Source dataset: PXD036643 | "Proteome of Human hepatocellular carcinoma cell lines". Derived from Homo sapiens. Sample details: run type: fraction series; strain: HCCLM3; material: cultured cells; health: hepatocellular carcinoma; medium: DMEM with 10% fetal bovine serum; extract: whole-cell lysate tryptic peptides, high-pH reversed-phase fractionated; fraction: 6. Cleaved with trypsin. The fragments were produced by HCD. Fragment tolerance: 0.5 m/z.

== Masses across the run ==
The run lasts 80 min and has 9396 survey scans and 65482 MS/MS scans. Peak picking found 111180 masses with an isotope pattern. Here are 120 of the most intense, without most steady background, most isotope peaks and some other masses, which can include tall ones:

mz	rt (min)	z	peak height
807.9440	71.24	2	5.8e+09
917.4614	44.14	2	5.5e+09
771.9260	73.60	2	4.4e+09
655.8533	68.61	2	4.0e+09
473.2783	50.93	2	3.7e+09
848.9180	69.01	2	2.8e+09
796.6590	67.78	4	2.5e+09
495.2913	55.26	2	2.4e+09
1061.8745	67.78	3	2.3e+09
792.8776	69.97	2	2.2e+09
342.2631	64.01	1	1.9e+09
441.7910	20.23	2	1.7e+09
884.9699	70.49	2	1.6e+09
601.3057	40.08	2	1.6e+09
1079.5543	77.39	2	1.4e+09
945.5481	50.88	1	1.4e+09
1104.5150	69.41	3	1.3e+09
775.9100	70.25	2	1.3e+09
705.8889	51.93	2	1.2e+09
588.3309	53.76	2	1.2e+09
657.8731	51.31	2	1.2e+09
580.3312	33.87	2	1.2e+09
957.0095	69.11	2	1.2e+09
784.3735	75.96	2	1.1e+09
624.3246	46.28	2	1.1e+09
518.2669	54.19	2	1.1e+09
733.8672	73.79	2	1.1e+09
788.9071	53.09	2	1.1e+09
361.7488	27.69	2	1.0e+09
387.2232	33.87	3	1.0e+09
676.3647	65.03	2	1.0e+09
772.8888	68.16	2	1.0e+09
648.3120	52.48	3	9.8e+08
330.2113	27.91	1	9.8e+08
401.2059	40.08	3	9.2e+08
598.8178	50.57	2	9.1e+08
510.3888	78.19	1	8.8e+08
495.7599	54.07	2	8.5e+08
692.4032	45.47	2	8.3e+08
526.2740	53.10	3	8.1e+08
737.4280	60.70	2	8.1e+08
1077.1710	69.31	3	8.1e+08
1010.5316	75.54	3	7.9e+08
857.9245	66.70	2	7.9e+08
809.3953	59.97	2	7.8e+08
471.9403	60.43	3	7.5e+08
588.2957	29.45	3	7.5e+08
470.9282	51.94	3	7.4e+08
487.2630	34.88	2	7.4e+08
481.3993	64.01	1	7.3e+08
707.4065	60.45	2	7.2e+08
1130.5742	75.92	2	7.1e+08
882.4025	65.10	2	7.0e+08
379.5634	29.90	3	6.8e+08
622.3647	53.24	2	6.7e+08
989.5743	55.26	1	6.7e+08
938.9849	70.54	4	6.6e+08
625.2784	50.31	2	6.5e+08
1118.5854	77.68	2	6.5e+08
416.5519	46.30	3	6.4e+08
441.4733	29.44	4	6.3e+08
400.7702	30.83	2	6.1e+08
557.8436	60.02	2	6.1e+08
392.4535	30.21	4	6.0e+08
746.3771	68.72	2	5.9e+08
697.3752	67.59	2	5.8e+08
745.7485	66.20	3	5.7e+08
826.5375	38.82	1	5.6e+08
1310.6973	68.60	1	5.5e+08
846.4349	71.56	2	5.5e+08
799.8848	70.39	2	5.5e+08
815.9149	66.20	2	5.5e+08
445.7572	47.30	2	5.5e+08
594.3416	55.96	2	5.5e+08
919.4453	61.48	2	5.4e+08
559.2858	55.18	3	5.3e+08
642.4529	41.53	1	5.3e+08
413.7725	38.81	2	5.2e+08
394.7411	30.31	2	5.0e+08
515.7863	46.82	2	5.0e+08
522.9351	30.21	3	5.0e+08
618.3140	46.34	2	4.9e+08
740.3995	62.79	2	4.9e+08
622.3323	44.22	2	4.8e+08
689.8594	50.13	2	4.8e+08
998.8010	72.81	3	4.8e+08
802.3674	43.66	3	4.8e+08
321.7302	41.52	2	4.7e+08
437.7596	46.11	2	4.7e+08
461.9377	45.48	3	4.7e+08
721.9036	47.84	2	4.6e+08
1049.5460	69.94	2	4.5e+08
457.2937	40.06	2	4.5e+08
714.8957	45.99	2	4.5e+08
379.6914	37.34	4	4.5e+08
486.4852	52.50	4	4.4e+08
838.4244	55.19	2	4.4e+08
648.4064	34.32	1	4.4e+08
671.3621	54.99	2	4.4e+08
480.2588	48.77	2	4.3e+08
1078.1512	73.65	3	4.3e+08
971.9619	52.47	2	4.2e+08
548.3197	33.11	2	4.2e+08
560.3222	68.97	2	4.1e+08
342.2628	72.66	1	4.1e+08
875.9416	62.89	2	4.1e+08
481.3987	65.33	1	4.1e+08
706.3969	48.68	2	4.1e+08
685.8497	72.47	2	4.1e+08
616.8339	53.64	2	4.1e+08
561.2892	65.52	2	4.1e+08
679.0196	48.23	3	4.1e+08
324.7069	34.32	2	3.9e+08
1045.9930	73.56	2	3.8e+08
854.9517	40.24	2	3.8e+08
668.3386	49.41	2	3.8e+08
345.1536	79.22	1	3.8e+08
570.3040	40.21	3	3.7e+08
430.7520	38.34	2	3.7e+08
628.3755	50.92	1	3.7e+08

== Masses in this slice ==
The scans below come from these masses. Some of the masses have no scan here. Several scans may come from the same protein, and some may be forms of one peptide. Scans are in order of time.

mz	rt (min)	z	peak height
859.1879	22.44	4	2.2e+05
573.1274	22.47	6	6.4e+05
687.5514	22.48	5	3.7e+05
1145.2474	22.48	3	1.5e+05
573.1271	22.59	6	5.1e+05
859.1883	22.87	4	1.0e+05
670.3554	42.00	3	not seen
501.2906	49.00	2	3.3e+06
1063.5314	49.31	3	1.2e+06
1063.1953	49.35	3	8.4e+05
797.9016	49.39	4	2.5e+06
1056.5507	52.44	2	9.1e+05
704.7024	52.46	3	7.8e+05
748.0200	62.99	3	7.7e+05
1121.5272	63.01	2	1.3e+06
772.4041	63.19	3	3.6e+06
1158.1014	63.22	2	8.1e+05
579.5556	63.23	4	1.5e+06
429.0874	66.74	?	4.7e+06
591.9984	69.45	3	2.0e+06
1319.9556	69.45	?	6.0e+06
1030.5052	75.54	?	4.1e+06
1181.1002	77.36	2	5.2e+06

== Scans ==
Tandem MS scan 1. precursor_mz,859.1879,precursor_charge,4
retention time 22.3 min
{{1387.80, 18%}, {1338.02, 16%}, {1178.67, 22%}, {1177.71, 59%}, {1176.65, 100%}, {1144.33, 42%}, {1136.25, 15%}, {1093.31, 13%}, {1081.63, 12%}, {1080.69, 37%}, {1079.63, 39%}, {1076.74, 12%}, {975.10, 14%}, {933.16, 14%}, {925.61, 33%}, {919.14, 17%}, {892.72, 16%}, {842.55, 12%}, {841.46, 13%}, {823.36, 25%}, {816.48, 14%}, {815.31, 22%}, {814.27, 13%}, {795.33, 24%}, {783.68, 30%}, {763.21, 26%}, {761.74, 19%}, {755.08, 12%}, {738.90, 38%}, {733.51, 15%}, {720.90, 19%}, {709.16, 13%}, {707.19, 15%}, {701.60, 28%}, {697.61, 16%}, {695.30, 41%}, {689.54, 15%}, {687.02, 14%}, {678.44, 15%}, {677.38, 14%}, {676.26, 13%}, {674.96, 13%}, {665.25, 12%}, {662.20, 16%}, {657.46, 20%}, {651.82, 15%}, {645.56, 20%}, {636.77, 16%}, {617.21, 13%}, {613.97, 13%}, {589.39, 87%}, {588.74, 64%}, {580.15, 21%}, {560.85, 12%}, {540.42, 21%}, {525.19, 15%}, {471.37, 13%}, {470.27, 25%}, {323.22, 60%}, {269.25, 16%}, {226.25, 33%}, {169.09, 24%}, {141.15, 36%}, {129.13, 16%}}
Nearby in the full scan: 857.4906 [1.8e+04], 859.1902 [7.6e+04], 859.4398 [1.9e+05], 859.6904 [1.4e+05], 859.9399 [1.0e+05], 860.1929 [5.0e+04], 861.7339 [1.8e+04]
Peptide call: APPKPGNPPPGHPGGQSSSGTSQHPPSLSPKPPTR
Confidence: 0.90
From: Rho GTPase-activating protein 17 (ARHGAP17, Q68EM7)
Annotation: 1176.65 y11, 588.74 y11^2, 1177.71 y11 13C, 1144.33 y23^2, 695.30 y6, 1079.63 y10, 141.15 a2, 763.21 y23^3, 470.27 y4, 169.09 b2, 540.42 y10^2, 657.46 y12^2, 662.20 b7, 1338.02 y27^2, 892.72 y27^3, 651.82 b14^2, 677.38 y6-H2O, 665.25 b22^3

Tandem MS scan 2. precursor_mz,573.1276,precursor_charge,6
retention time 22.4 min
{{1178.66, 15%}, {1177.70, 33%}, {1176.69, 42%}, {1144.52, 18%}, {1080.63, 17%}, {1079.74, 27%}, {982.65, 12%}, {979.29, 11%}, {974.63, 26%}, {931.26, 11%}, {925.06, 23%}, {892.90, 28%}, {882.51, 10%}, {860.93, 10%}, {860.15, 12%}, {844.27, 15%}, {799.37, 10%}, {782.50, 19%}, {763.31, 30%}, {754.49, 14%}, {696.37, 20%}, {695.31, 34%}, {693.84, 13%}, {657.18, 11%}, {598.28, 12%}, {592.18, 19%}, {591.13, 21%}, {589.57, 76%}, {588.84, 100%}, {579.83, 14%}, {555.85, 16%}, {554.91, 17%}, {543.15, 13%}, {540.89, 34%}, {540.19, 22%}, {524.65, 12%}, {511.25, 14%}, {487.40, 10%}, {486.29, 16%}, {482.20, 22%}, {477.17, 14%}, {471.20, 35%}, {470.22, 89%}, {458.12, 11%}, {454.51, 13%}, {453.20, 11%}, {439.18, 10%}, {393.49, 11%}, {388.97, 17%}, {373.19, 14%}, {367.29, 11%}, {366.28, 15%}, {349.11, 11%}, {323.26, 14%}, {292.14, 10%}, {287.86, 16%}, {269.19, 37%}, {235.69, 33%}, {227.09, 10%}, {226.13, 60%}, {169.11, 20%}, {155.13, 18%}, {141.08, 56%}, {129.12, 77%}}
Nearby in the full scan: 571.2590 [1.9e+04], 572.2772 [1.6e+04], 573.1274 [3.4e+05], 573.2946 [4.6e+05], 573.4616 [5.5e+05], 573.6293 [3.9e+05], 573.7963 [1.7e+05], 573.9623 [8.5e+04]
Same neutral mass as scan 1, in a different charge state and at about the same time. Shared peaks include that scan's b2, y4, y6, y10, y11, y11^2 and y23^3.
Peptide call: APPKPGNPPPGHPGGQSSSGTSQHPPSLSPKPPTR
Confidence: 0.99
From: Rho GTPase-activating protein 17 (ARHGAP17, Q68EM7)
Annotation: 588.84 y11^2, 470.22 y4, 141.08 a2, 1176.69 y11, 471.20 y4 13C, 695.31 y6, 235.69 y4^2, 1177.70 y11 13C, 763.31 y23^3, 1079.74 y10, 974.63 y19^2, 925.06 y28^3, 696.37 y6 13C, 169.11 b2, 782.50 y7, 1080.63 y10 13C, 366.28 a4, 373.19 y3, 982.65 y9, 598.28 y5, 931.26 y18^2

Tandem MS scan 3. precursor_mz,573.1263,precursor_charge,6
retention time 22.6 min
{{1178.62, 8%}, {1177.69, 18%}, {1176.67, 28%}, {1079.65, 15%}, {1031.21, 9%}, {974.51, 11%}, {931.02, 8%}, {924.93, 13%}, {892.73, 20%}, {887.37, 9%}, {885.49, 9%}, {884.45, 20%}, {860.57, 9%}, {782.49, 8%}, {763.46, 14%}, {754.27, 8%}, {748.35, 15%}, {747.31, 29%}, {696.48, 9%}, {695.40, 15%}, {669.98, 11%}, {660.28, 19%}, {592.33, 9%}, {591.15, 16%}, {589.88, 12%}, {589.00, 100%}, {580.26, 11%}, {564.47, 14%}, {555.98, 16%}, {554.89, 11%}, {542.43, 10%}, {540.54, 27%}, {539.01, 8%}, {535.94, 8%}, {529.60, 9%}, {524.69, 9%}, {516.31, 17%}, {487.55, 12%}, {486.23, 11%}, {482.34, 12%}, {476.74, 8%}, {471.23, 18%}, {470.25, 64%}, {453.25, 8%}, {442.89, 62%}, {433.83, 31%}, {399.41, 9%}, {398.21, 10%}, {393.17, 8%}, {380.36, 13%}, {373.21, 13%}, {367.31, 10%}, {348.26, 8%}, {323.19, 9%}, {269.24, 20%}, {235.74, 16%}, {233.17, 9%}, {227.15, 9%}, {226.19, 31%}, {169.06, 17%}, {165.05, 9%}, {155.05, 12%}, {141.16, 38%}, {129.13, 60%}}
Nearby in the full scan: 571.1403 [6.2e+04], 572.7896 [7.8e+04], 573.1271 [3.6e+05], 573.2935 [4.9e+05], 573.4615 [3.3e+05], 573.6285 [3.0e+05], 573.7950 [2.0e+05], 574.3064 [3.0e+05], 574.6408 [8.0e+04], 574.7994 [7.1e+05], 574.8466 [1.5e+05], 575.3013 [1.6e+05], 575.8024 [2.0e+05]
The same precursor as scan 2 and at about the same time. Recurring here: that scan's y4^2, y6, y7, y10, y11, y11^2, y18^2 and y19^2.
Peptide call: APPKPGNPPPGHPGGQSSSGTSQHPPSLSPKPPTR
Confidence: 0.90
From: Rho GTPase-activating protein 17 (ARHGAP17, Q68EM7)
Annotation: 589.00 y11^2, 470.25 y4, 141.16 a2, 1176.67 y11, 540.54 y10^2, 892.73 y27^3, 1177.69 y11 13C, 471.23 y4 13C, 169.06 b2, 235.74 y4^2, 695.40 y6, 1079.65 y10, 373.21 y3, 380.36 b8^2, 974.51 y19^2, 696.48 y6 13C, 887.37 y17^2, 453.25 y4-NH3, 348.26 y6^2, 931.02 y18^2, 782.49 y7

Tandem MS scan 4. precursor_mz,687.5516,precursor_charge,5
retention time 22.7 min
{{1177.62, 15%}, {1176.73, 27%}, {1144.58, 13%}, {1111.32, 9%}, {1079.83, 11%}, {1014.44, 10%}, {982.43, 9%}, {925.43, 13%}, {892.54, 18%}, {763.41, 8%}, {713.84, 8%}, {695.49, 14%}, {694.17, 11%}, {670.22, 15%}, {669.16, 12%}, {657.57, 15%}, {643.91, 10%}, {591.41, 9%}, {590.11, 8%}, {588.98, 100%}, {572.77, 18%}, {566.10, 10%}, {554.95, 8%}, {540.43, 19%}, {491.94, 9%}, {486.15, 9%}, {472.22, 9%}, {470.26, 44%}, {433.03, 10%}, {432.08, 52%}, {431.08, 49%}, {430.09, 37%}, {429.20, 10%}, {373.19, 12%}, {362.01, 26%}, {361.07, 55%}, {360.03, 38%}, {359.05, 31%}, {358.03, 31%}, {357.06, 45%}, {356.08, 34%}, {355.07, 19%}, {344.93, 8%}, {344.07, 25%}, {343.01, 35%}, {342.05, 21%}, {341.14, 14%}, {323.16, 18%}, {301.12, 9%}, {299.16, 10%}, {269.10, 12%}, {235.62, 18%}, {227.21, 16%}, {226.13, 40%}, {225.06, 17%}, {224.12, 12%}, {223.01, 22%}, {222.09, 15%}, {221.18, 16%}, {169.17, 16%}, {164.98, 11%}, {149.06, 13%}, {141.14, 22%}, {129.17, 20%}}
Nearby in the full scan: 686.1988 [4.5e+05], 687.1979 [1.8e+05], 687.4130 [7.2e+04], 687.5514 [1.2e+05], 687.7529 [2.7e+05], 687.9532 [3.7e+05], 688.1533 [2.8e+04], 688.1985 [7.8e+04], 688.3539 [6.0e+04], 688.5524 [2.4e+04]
Same neutral mass as scan 2, in a different charge state and at about the same time. Recurring here: that scan's y3, y4, y4^2, y6, y9, y10, y11 and y11^2.
Peptide call: APPKPGNPPPGHPGGQSSSGTSQHPPSLSPKPPTR
Confidence: 0.90
From: Rho GTPase-activating protein 17 (ARHGAP17, Q68EM7)
Annotation: 588.98 y11^2, 470.26 y4, 1176.73 y11, 141.14 a2, 540.43 y10^2, 235.62 y4^2, 169.17 b2, 657.57 y12^2, 1177.62 y11 13C, 695.49 y6, 373.19 y3, 1079.83 y10, 1014.44 y31^3, 982.43 y9, 491.94 y9^2

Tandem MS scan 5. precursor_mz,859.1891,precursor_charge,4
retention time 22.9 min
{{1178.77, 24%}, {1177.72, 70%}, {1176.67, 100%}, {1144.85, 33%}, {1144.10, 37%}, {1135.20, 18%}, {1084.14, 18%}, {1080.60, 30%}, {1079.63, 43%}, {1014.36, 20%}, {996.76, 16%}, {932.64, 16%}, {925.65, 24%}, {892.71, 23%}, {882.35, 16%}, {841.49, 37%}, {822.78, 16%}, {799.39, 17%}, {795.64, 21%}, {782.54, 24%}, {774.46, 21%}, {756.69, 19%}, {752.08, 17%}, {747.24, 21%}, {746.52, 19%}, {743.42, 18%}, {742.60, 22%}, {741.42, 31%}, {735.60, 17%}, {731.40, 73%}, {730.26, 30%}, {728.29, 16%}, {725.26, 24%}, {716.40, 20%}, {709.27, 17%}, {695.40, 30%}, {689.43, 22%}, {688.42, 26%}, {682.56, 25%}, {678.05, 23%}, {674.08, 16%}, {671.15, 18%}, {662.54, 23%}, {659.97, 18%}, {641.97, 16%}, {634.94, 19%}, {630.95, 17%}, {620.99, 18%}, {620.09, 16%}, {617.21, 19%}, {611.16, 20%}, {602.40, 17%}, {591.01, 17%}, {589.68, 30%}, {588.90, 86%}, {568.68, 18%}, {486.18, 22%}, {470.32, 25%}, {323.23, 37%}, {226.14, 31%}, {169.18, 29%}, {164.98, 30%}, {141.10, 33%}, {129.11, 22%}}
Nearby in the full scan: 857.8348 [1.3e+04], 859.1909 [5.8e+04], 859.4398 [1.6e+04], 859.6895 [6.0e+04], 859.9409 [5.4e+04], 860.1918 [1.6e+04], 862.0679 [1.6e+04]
Same precursor as scan 1. Recurring here: that scan's b2, y4, y6, y10, y11, y11^2 and y23^2.
Peptide call: APPKPGNPPPGHPGGQSSSGTSQHPPSLSPKPPTR
Confidence: 0.90
From: Rho GTPase-activating protein 17 (ARHGAP17, Q68EM7)
Annotation: 1176.67 y11, 588.90 y11^2, 1177.72 y11 13C, 1079.63 y10, 1144.10 y23^2, 141.10 a2, 741.42 b8-H2O, 1080.60 y10 13C, 695.40 y6, 169.18 b2, 470.32 y4, 782.54 y7, 1135.20 y23-H2O^2

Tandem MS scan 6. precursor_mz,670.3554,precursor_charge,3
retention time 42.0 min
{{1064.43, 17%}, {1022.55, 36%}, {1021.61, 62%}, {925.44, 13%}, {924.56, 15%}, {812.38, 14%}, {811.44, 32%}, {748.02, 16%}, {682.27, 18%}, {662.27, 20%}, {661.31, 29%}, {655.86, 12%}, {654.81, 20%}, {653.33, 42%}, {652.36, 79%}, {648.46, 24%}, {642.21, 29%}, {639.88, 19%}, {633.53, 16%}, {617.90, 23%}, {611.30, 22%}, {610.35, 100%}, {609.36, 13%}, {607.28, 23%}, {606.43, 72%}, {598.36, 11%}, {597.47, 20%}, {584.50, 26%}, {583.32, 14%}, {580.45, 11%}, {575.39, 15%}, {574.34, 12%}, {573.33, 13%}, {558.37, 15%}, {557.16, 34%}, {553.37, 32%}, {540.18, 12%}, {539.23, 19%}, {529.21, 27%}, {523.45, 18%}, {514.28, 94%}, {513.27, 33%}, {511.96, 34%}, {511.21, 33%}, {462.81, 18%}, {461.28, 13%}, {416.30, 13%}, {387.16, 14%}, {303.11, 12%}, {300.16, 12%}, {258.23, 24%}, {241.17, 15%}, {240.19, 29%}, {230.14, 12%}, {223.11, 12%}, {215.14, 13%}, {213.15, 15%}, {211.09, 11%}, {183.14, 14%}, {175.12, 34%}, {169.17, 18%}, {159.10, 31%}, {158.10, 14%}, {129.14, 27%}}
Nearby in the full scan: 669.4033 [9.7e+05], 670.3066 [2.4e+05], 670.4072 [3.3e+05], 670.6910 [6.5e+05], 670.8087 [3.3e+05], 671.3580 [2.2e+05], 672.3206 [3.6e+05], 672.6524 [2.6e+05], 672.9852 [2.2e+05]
Peptide call: WAEKPAFGTPLEEHLKR
Confidence: 0.99
From: Rho GTPase-activating protein 17 (ARHGAP17, Q68EM7)
Annotation: 1021.61 y8, 1022.55 y8 13C, 175.12 y1, 511.21 y8^2, 553.37 y4, 811.44 y6, 159.10 immonium W, 240.19 b2-H2O, 258.23 b2 or b4^2, 682.27 y5, 462.81 y7^2, 748.02 y13^2, 924.56 y7, 158.10 y1-NH3, 387.16 b3, 416.30 y3, 303.11 y2, 230.14 a2

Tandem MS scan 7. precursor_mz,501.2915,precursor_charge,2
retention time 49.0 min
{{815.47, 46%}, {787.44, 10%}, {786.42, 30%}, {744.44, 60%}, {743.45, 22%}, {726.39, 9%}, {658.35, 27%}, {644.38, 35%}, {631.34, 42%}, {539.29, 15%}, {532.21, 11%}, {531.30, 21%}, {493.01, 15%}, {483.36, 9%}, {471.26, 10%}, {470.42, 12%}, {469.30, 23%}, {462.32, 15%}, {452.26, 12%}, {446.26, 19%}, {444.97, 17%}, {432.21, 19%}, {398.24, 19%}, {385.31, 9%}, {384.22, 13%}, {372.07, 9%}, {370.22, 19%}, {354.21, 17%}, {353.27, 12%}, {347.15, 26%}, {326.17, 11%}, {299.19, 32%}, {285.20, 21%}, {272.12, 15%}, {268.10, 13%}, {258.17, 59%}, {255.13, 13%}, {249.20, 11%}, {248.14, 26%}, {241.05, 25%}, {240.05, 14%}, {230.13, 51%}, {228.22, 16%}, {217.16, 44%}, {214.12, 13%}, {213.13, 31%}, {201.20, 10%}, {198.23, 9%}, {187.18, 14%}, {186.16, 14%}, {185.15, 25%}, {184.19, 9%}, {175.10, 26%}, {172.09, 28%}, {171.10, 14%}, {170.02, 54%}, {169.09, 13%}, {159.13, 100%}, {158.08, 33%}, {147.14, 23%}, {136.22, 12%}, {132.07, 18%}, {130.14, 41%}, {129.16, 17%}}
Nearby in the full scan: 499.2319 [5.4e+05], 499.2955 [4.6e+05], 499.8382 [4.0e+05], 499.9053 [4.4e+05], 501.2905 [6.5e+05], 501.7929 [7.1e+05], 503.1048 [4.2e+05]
Peptide call: WALGQVVTK
Confidence: 0.99
From: Leucine-rich repeat and WD repeat-containing protein 1 (LRWD1, Q9UFC0)
Annotation: 744.44 y7, 258.17 b2, 230.13 a2, 815.47 y8, 631.34 y6, 248.14 y2, 347.15 y3, 147.14 y1, 446.26 y4, 539.29 b5-NH3, 240.05 b2-H2O, 353.27 b3-H2O, 726.39 y7-H2O or a7

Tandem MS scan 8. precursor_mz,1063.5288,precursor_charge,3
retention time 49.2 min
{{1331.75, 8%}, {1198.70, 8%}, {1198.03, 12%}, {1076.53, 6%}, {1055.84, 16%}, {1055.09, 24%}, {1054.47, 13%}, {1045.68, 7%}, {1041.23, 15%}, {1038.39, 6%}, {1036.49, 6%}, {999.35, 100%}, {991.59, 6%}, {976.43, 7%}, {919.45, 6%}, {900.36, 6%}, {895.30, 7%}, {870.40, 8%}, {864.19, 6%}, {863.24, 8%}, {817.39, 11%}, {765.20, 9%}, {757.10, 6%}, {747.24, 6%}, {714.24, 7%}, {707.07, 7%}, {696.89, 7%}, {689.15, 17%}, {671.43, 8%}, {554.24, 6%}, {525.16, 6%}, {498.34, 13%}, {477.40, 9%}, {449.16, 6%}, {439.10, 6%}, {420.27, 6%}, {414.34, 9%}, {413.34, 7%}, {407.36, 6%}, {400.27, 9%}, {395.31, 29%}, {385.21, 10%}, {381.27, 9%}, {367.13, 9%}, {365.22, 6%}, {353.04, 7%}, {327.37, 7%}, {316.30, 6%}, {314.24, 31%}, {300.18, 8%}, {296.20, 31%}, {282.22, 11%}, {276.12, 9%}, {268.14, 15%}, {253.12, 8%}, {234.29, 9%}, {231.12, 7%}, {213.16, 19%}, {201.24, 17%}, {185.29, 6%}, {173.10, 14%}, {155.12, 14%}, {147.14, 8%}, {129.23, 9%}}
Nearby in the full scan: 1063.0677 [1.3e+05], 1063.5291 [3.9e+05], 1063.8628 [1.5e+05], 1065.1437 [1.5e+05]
Peptide call: IVTVLPGLPTSPDSASSAC(cam)GNSSATKPDKDSK isolated at M+1
Confidence: 0.90
From: E3 ubiquitin-protein ligase SH3RF1 (SH3RF1, Q7Z6J0)
Annotation: 314.24 b3, 296.20 b3-H2O, 395.31 b4-H2O, 213.16 b2, 689.15 y6, 498.34 a5, 1198.03 y24^2, 817.39 y7, 385.21 a4, 477.40 y4, 129.23 y1-H2O, 234.29 y2, 870.40 y17^2, 1331.75 y27^2, 147.14 y1, 671.43 y6-H2O, 413.34 b4, 1076.53 y10, 185.29 a2, 991.59 b10, 900.36 y8-H2O

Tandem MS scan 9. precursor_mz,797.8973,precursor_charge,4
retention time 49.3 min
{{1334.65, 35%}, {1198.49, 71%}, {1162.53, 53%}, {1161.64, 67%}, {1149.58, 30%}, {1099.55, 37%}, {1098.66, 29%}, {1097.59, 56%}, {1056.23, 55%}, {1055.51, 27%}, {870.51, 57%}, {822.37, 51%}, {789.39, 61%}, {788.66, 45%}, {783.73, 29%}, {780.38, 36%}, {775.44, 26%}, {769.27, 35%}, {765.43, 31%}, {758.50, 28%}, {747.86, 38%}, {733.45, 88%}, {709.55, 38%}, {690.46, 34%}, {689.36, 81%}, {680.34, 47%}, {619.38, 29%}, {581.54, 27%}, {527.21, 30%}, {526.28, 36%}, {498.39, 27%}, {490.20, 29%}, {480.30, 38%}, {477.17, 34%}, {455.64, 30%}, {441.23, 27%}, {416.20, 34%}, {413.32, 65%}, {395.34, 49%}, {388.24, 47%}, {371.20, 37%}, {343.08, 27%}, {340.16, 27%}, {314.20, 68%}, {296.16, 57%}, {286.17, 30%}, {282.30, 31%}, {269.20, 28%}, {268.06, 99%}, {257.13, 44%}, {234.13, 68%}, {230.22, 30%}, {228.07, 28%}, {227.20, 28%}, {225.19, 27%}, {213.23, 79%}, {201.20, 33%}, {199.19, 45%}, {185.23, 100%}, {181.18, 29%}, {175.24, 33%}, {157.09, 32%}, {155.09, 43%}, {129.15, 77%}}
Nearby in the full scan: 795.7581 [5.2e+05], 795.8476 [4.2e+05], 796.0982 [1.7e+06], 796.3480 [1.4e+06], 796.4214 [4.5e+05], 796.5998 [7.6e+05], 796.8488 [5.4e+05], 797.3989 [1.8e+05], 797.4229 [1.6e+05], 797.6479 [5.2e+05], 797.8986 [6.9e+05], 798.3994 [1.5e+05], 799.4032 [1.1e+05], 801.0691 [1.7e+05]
Peptide call: IVTVLPGLPTSPDSASSAC(cam)GNSSATKPDKDSK isolated at M+1
Confidence: 0.99
From: E3 ubiquitin-protein ligase SH3RF1 (SH3RF1, Q7Z6J0)
Annotation: 185.23 a2, 689.36 y6, 213.23 b2, 129.15 y1-H2O, 1198.49 y24^2, 314.20 b3, 234.13 y2, 413.32 b4, 870.51 y17^2, 296.16 b3-H2O, 680.34 b7, 747.86 y14^2, 526.28 b5, 1334.65 y13, 477.17 y4, 690.46 y6 13C, 175.24 y3^2, 286.17 a3, 1149.58 y23^2, 498.39 a5, 1055.51 y21^2, 775.44 b8-H2O

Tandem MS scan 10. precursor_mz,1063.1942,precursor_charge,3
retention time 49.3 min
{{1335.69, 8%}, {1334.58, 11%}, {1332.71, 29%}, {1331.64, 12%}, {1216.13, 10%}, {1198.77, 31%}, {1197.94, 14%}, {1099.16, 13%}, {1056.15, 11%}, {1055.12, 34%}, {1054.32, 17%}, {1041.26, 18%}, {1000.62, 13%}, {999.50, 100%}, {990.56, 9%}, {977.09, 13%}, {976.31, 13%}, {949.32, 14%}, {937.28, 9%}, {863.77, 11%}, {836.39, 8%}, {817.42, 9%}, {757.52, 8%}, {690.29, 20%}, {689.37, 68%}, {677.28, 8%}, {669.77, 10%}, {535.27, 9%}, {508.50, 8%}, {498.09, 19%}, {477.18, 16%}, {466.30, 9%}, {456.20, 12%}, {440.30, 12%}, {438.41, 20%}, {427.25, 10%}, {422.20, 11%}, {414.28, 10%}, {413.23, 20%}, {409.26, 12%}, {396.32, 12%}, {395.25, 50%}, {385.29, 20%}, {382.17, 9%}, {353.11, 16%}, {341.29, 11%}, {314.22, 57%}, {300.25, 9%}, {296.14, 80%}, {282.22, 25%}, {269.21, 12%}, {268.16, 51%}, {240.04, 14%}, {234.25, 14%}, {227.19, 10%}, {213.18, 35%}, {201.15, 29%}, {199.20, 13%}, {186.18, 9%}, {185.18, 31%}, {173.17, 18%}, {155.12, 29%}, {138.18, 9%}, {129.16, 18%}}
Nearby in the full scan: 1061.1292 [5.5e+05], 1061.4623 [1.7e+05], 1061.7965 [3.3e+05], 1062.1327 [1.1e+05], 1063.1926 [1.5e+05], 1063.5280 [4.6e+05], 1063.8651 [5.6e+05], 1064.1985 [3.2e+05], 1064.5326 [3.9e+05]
Peptide call: IVTVLPGLPTSPDSASSAC(cam)GNSSATKPDKDSK
Confidence: 0.90
From: E3 ubiquitin-protein ligase SH3RF1 (SH3RF1, Q7Z6J0)
Annotation: 689.37 y6, 314.22 b3, 395.25 b4-H2O, 213.18 b2, 185.18 a2, 385.29 a4, 413.23 b4, 690.29 y6 13C, 129.16 y1-H2O, 477.18 y4, 949.32 y19^2, 234.25 y2, 1197.94 y24^2, 1099.16 y22^2, 1331.64 y27^2, 396.32 b4-H2O 13C, 409.26 y7^2, 1334.58 y13, 817.42 y7, 1335.69 y13 13C

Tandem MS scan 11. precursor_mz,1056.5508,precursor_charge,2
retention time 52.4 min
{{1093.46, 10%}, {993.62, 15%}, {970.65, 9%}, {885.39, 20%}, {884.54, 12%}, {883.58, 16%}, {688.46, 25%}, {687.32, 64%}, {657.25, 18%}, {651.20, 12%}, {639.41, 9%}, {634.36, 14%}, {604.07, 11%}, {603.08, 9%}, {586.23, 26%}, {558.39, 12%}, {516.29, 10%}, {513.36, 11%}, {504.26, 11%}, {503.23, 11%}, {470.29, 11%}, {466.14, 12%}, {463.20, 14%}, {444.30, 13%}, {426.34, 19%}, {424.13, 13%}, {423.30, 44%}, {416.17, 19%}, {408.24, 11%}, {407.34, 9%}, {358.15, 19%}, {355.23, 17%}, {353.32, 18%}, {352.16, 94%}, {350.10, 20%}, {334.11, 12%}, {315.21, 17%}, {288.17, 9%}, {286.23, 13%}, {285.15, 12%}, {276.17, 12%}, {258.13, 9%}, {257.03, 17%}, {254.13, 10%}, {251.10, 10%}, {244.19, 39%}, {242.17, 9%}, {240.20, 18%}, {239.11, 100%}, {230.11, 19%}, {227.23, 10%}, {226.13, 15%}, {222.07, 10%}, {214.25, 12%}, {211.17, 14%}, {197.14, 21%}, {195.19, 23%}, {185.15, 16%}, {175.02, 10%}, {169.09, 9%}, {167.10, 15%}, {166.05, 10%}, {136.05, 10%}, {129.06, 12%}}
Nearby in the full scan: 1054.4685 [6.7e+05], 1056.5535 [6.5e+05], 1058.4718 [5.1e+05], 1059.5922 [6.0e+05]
Peptide call: THLAYALDLGSSPVPSSTAPK
Confidence: 0.99
From: Rabenosyn-5 (RBSN, Q9H1K0)
Annotation: 239.11 b2, 352.16 b3, 687.32 y7, 423.30 b4, 244.19 y2, 586.23 b5, 688.46 y7 13C, 885.39 b8, 416.17 y4, 353.32 b3 13C, 657.25 b6, 315.21 y3, 883.58 y9, 226.13 y2-H2O, 211.17 a2, 424.13 b4 13C, 129.06 y1-H2O, 884.54 y9 13C, 334.11 b3-H2O, 503.23 y5, 136.05 immonium Y

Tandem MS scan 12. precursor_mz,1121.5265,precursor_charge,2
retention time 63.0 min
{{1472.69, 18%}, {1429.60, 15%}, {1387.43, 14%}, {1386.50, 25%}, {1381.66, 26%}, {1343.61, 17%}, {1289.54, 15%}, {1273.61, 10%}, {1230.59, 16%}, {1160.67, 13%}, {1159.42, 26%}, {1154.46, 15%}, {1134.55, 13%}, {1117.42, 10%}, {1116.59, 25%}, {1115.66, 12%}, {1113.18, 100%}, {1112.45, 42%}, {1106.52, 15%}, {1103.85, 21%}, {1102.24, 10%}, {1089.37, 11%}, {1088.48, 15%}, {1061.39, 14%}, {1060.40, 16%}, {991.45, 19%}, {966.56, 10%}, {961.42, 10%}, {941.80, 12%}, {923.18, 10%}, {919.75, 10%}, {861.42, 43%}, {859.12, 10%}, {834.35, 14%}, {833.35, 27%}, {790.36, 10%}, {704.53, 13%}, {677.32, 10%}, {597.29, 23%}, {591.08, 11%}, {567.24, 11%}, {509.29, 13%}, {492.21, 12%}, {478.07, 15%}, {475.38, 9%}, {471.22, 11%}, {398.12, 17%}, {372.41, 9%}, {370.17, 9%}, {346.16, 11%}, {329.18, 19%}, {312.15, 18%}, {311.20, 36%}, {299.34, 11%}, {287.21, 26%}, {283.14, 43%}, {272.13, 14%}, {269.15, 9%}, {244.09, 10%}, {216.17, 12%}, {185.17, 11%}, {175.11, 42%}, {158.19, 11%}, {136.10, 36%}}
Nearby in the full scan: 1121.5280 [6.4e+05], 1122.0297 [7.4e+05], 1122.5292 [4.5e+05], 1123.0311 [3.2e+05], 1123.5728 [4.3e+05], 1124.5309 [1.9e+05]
Peptide call: FYSQAIELNPSNAIYYGNR, carrying a sodium ion in place of a proton (+21.982 Da) at an undetermined site
Confidence: 0.90
From: Serine/threonine-protein phosphatase 5 (PPP5C, P53041)
Annotation: 861.42 b7, 283.14 a2, 175.11 y1, 1112.45 precursor-H2O^2, 311.20 b2, 136.10 immonium Y, 833.35 a7, 1381.66 y12, 1386.50 b12, 597.29 b5, 329.18 y3-NH3, 398.12 b3, 1154.46 y10, 1088.48 b9, 272.13 y2-NH3, 1387.43 b12 13C, 509.29 y4 or b4-NH3, 492.21 y4-NH3, 1089.37 b9 13C, 346.16 y3, 859.12 y15^2, 966.56 y17^2, 923.18 y16^2, 370.17 a3

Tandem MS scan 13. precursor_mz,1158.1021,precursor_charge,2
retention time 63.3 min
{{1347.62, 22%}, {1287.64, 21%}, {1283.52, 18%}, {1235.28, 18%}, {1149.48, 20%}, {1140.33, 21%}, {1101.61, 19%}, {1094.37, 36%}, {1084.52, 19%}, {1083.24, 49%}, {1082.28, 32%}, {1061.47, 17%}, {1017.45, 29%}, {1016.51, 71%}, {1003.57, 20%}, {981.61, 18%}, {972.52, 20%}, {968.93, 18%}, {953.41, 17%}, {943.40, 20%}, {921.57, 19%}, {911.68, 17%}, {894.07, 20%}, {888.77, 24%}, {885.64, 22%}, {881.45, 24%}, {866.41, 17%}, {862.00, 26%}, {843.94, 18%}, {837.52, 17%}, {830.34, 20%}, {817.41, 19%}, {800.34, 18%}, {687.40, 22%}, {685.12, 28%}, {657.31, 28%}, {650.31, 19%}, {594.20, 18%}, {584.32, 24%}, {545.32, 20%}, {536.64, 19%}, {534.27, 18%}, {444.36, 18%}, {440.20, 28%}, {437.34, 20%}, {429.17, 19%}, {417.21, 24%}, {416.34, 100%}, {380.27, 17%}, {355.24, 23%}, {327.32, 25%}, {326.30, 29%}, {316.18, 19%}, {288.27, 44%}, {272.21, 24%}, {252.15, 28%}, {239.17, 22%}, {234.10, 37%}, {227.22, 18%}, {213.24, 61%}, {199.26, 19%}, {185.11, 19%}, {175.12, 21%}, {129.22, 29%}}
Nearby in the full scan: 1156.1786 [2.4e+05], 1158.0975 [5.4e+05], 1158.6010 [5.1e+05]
Peptide call: VLIMHGGLFSEDGVTLDDIRK
Confidence: 0.90
From: Serine/threonine-protein phosphatase 5 (PPP5C, P53041)
Annotation: 416.34 y3, 1016.51 y9, 213.24 b2, 1017.45 y9 13C, 129.22 y1-H2O, 326.30 b3, 417.21 y3 13C, 1347.62 y12, 185.11 a2, 594.20 b5

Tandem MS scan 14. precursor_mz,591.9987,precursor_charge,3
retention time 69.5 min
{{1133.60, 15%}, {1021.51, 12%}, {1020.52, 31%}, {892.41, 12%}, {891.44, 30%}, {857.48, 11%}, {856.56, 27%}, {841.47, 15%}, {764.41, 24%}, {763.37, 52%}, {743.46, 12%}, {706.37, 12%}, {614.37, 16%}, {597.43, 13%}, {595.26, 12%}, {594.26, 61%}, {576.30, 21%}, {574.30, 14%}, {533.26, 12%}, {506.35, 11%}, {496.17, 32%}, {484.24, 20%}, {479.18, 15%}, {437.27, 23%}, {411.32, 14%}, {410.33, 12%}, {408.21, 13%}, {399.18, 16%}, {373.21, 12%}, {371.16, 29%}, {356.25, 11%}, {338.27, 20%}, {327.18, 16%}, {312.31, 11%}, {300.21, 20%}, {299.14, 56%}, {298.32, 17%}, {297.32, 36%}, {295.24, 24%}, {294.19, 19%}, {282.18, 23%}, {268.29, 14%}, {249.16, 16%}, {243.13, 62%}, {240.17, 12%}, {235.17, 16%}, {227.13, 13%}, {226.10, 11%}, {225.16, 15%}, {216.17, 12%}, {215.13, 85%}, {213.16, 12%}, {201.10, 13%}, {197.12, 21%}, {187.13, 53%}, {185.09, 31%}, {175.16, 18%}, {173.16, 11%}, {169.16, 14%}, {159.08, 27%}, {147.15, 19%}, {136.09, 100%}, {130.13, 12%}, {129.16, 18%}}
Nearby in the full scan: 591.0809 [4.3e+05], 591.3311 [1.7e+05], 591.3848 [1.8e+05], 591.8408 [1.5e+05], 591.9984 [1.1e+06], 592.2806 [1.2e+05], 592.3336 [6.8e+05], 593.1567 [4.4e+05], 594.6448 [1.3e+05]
Peptide call: ELLVSVLEQGLPPSHR
Confidence: 0.99
From: Chaperone Ric-8A (RIC8A, Q9NPQ8)
Annotation: 215.13 a2, 243.13 b2, 763.37 y7, 297.32 y5^2, 496.17 y4, 1020.52 y9, 891.44 y8, 764.41 y7 13C, 437.27 b4-H2O or y8-H2O^2, 576.30 y5-NH3, 175.16 y1, 399.18 y3, 479.18 y4-NH3, 225.16 b2-H2O, 1133.60 y10, 706.37 y6, 892.41 y8 13C, 1021.51 y9 13C, 356.25 b3, 506.35 b9^2

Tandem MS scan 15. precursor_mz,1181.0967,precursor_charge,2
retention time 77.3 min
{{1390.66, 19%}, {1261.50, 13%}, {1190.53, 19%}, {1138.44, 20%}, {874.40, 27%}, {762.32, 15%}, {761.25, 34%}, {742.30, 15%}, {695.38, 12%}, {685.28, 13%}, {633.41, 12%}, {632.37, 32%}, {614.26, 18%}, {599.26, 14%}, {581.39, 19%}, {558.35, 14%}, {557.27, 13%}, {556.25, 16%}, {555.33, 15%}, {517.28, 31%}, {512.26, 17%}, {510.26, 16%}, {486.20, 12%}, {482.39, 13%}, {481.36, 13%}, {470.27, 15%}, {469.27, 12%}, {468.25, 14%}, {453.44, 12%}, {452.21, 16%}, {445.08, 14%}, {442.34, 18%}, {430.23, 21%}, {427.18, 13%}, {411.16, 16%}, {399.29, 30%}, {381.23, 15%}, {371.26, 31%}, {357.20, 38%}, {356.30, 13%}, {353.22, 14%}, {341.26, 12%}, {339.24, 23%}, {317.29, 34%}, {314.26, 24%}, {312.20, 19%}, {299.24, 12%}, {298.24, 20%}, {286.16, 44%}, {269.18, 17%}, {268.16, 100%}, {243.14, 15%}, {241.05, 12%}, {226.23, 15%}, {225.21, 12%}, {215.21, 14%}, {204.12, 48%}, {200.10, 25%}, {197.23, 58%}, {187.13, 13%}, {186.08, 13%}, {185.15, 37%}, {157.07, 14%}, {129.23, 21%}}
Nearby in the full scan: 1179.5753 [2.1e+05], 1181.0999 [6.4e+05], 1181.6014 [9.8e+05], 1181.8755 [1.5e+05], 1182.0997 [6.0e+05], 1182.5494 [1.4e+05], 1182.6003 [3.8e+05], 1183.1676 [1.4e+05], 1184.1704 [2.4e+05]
Peptide call: LTALAQNMQEASTQLEDSLLGK
Confidence: 0.99
From: Rho GTPase-activating protein 17 (ARHGAP17, Q68EM7)
Annotation: 268.16 b3-H2O, 197.23 b2-H2O, 204.12 y2, 286.16 b3, 317.29 y3, 761.25 y7, 632.37 y6, 517.28 y5, 371.26 a4, 399.29 b4, 874.40 y8, 430.23 y4, 581.39 b6-NH3, 1190.53 y11, 1390.66 y13, 442.34 a5, 452.21 b5-H2O, 470.27 b5, 762.32 y7 13C, 381.23 b4-H2O, 215.21 b2, 187.13 a2, 1261.50 y12, 633.41 y6 13C, 695.38 b7-NH3

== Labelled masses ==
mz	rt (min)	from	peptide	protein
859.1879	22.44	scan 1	APPKPGNPPPGHPGGQSSSGTSQHPPSLSPKPPTR	ARHGAP17
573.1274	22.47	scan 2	APPKPGNPPPGHPGGQSSSGTSQHPPSLSPKPPTR	ARHGAP17
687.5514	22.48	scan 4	APPKPGNPPPGHPGGQSSSGTSQHPPSLSPKPPTR	ARHGAP17
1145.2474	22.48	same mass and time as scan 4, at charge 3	APPKPGNPPPGHPGGQSSSGTSQHPPSLSPKPPTR	ARHGAP17
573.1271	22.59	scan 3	APPKPGNPPPGHPGGQSSSGTSQHPPSLSPKPPTR	ARHGAP17
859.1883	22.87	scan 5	APPKPGNPPPGHPGGQSSSGTSQHPPSLSPKPPTR	ARHGAP17
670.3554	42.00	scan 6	WAEKPAFGTPLEEHLKR	ARHGAP17
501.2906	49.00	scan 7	WALGQVVTK	LRWD1
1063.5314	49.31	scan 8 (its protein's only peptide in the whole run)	IVTVLPGLPTSPDSASSAC(cam)GNSSATKPDKDSK isolated at M+1	SH3RF1 (rests on one peptide)
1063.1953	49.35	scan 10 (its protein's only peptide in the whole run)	IVTVLPGLPTSPDSASSAC(cam)GNSSATKPDKDSK	SH3RF1 (rests on one peptide)
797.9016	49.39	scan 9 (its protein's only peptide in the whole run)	IVTVLPGLPTSPDSASSAC(cam)GNSSATKPDKDSK isolated at M+1	SH3RF1 (rests on one peptide)
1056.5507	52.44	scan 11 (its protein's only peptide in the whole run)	THLAYALDLGSSPVPSSTAPK	RBSN (rests on one peptide)
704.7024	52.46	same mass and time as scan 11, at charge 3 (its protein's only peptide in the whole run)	THLAYALDLGSSPVPSSTAPK	RBSN (rests on one peptide)
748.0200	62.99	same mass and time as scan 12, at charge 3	FYSQAIELNPSNAIYYGNR plus a sodium ion in place of a proton (+21.982 Da), site not determined	PPP5C
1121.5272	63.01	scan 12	FYSQAIELNPSNAIYYGNR plus a sodium ion in place of a proton (+21.982 Da), site not determined	PPP5C
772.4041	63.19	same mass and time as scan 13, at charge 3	VLIMHGGLFSEDGVTLDDIRK	PPP5C
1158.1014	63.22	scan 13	VLIMHGGLFSEDGVTLDDIRK	PPP5C
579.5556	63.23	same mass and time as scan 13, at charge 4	VLIMHGGLFSEDGVTLDDIRK	PPP5C
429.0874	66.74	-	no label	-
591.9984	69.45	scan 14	ELLVSVLEQGLPPSHR	RIC8A
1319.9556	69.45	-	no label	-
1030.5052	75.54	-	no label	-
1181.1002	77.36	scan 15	LTALAQNMQEASTQLEDSLLGK	ARHGAP17

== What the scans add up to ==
- Scans 1, 2, 3, 4, 5, 6 and 15: 3 peptides of Rho GTPase-activating protein 17 (ARHGAP17, Q68EM7). These scans cover residues 71-92, 244-260 and 639-673 of its 881 residues.
- Scans 12 and 13: 2 peptides of Serine/threonine-protein phosphatase 5 (PPP5C, P53041). These scans cover residues 50-68 and 348-368 of its 499 residues.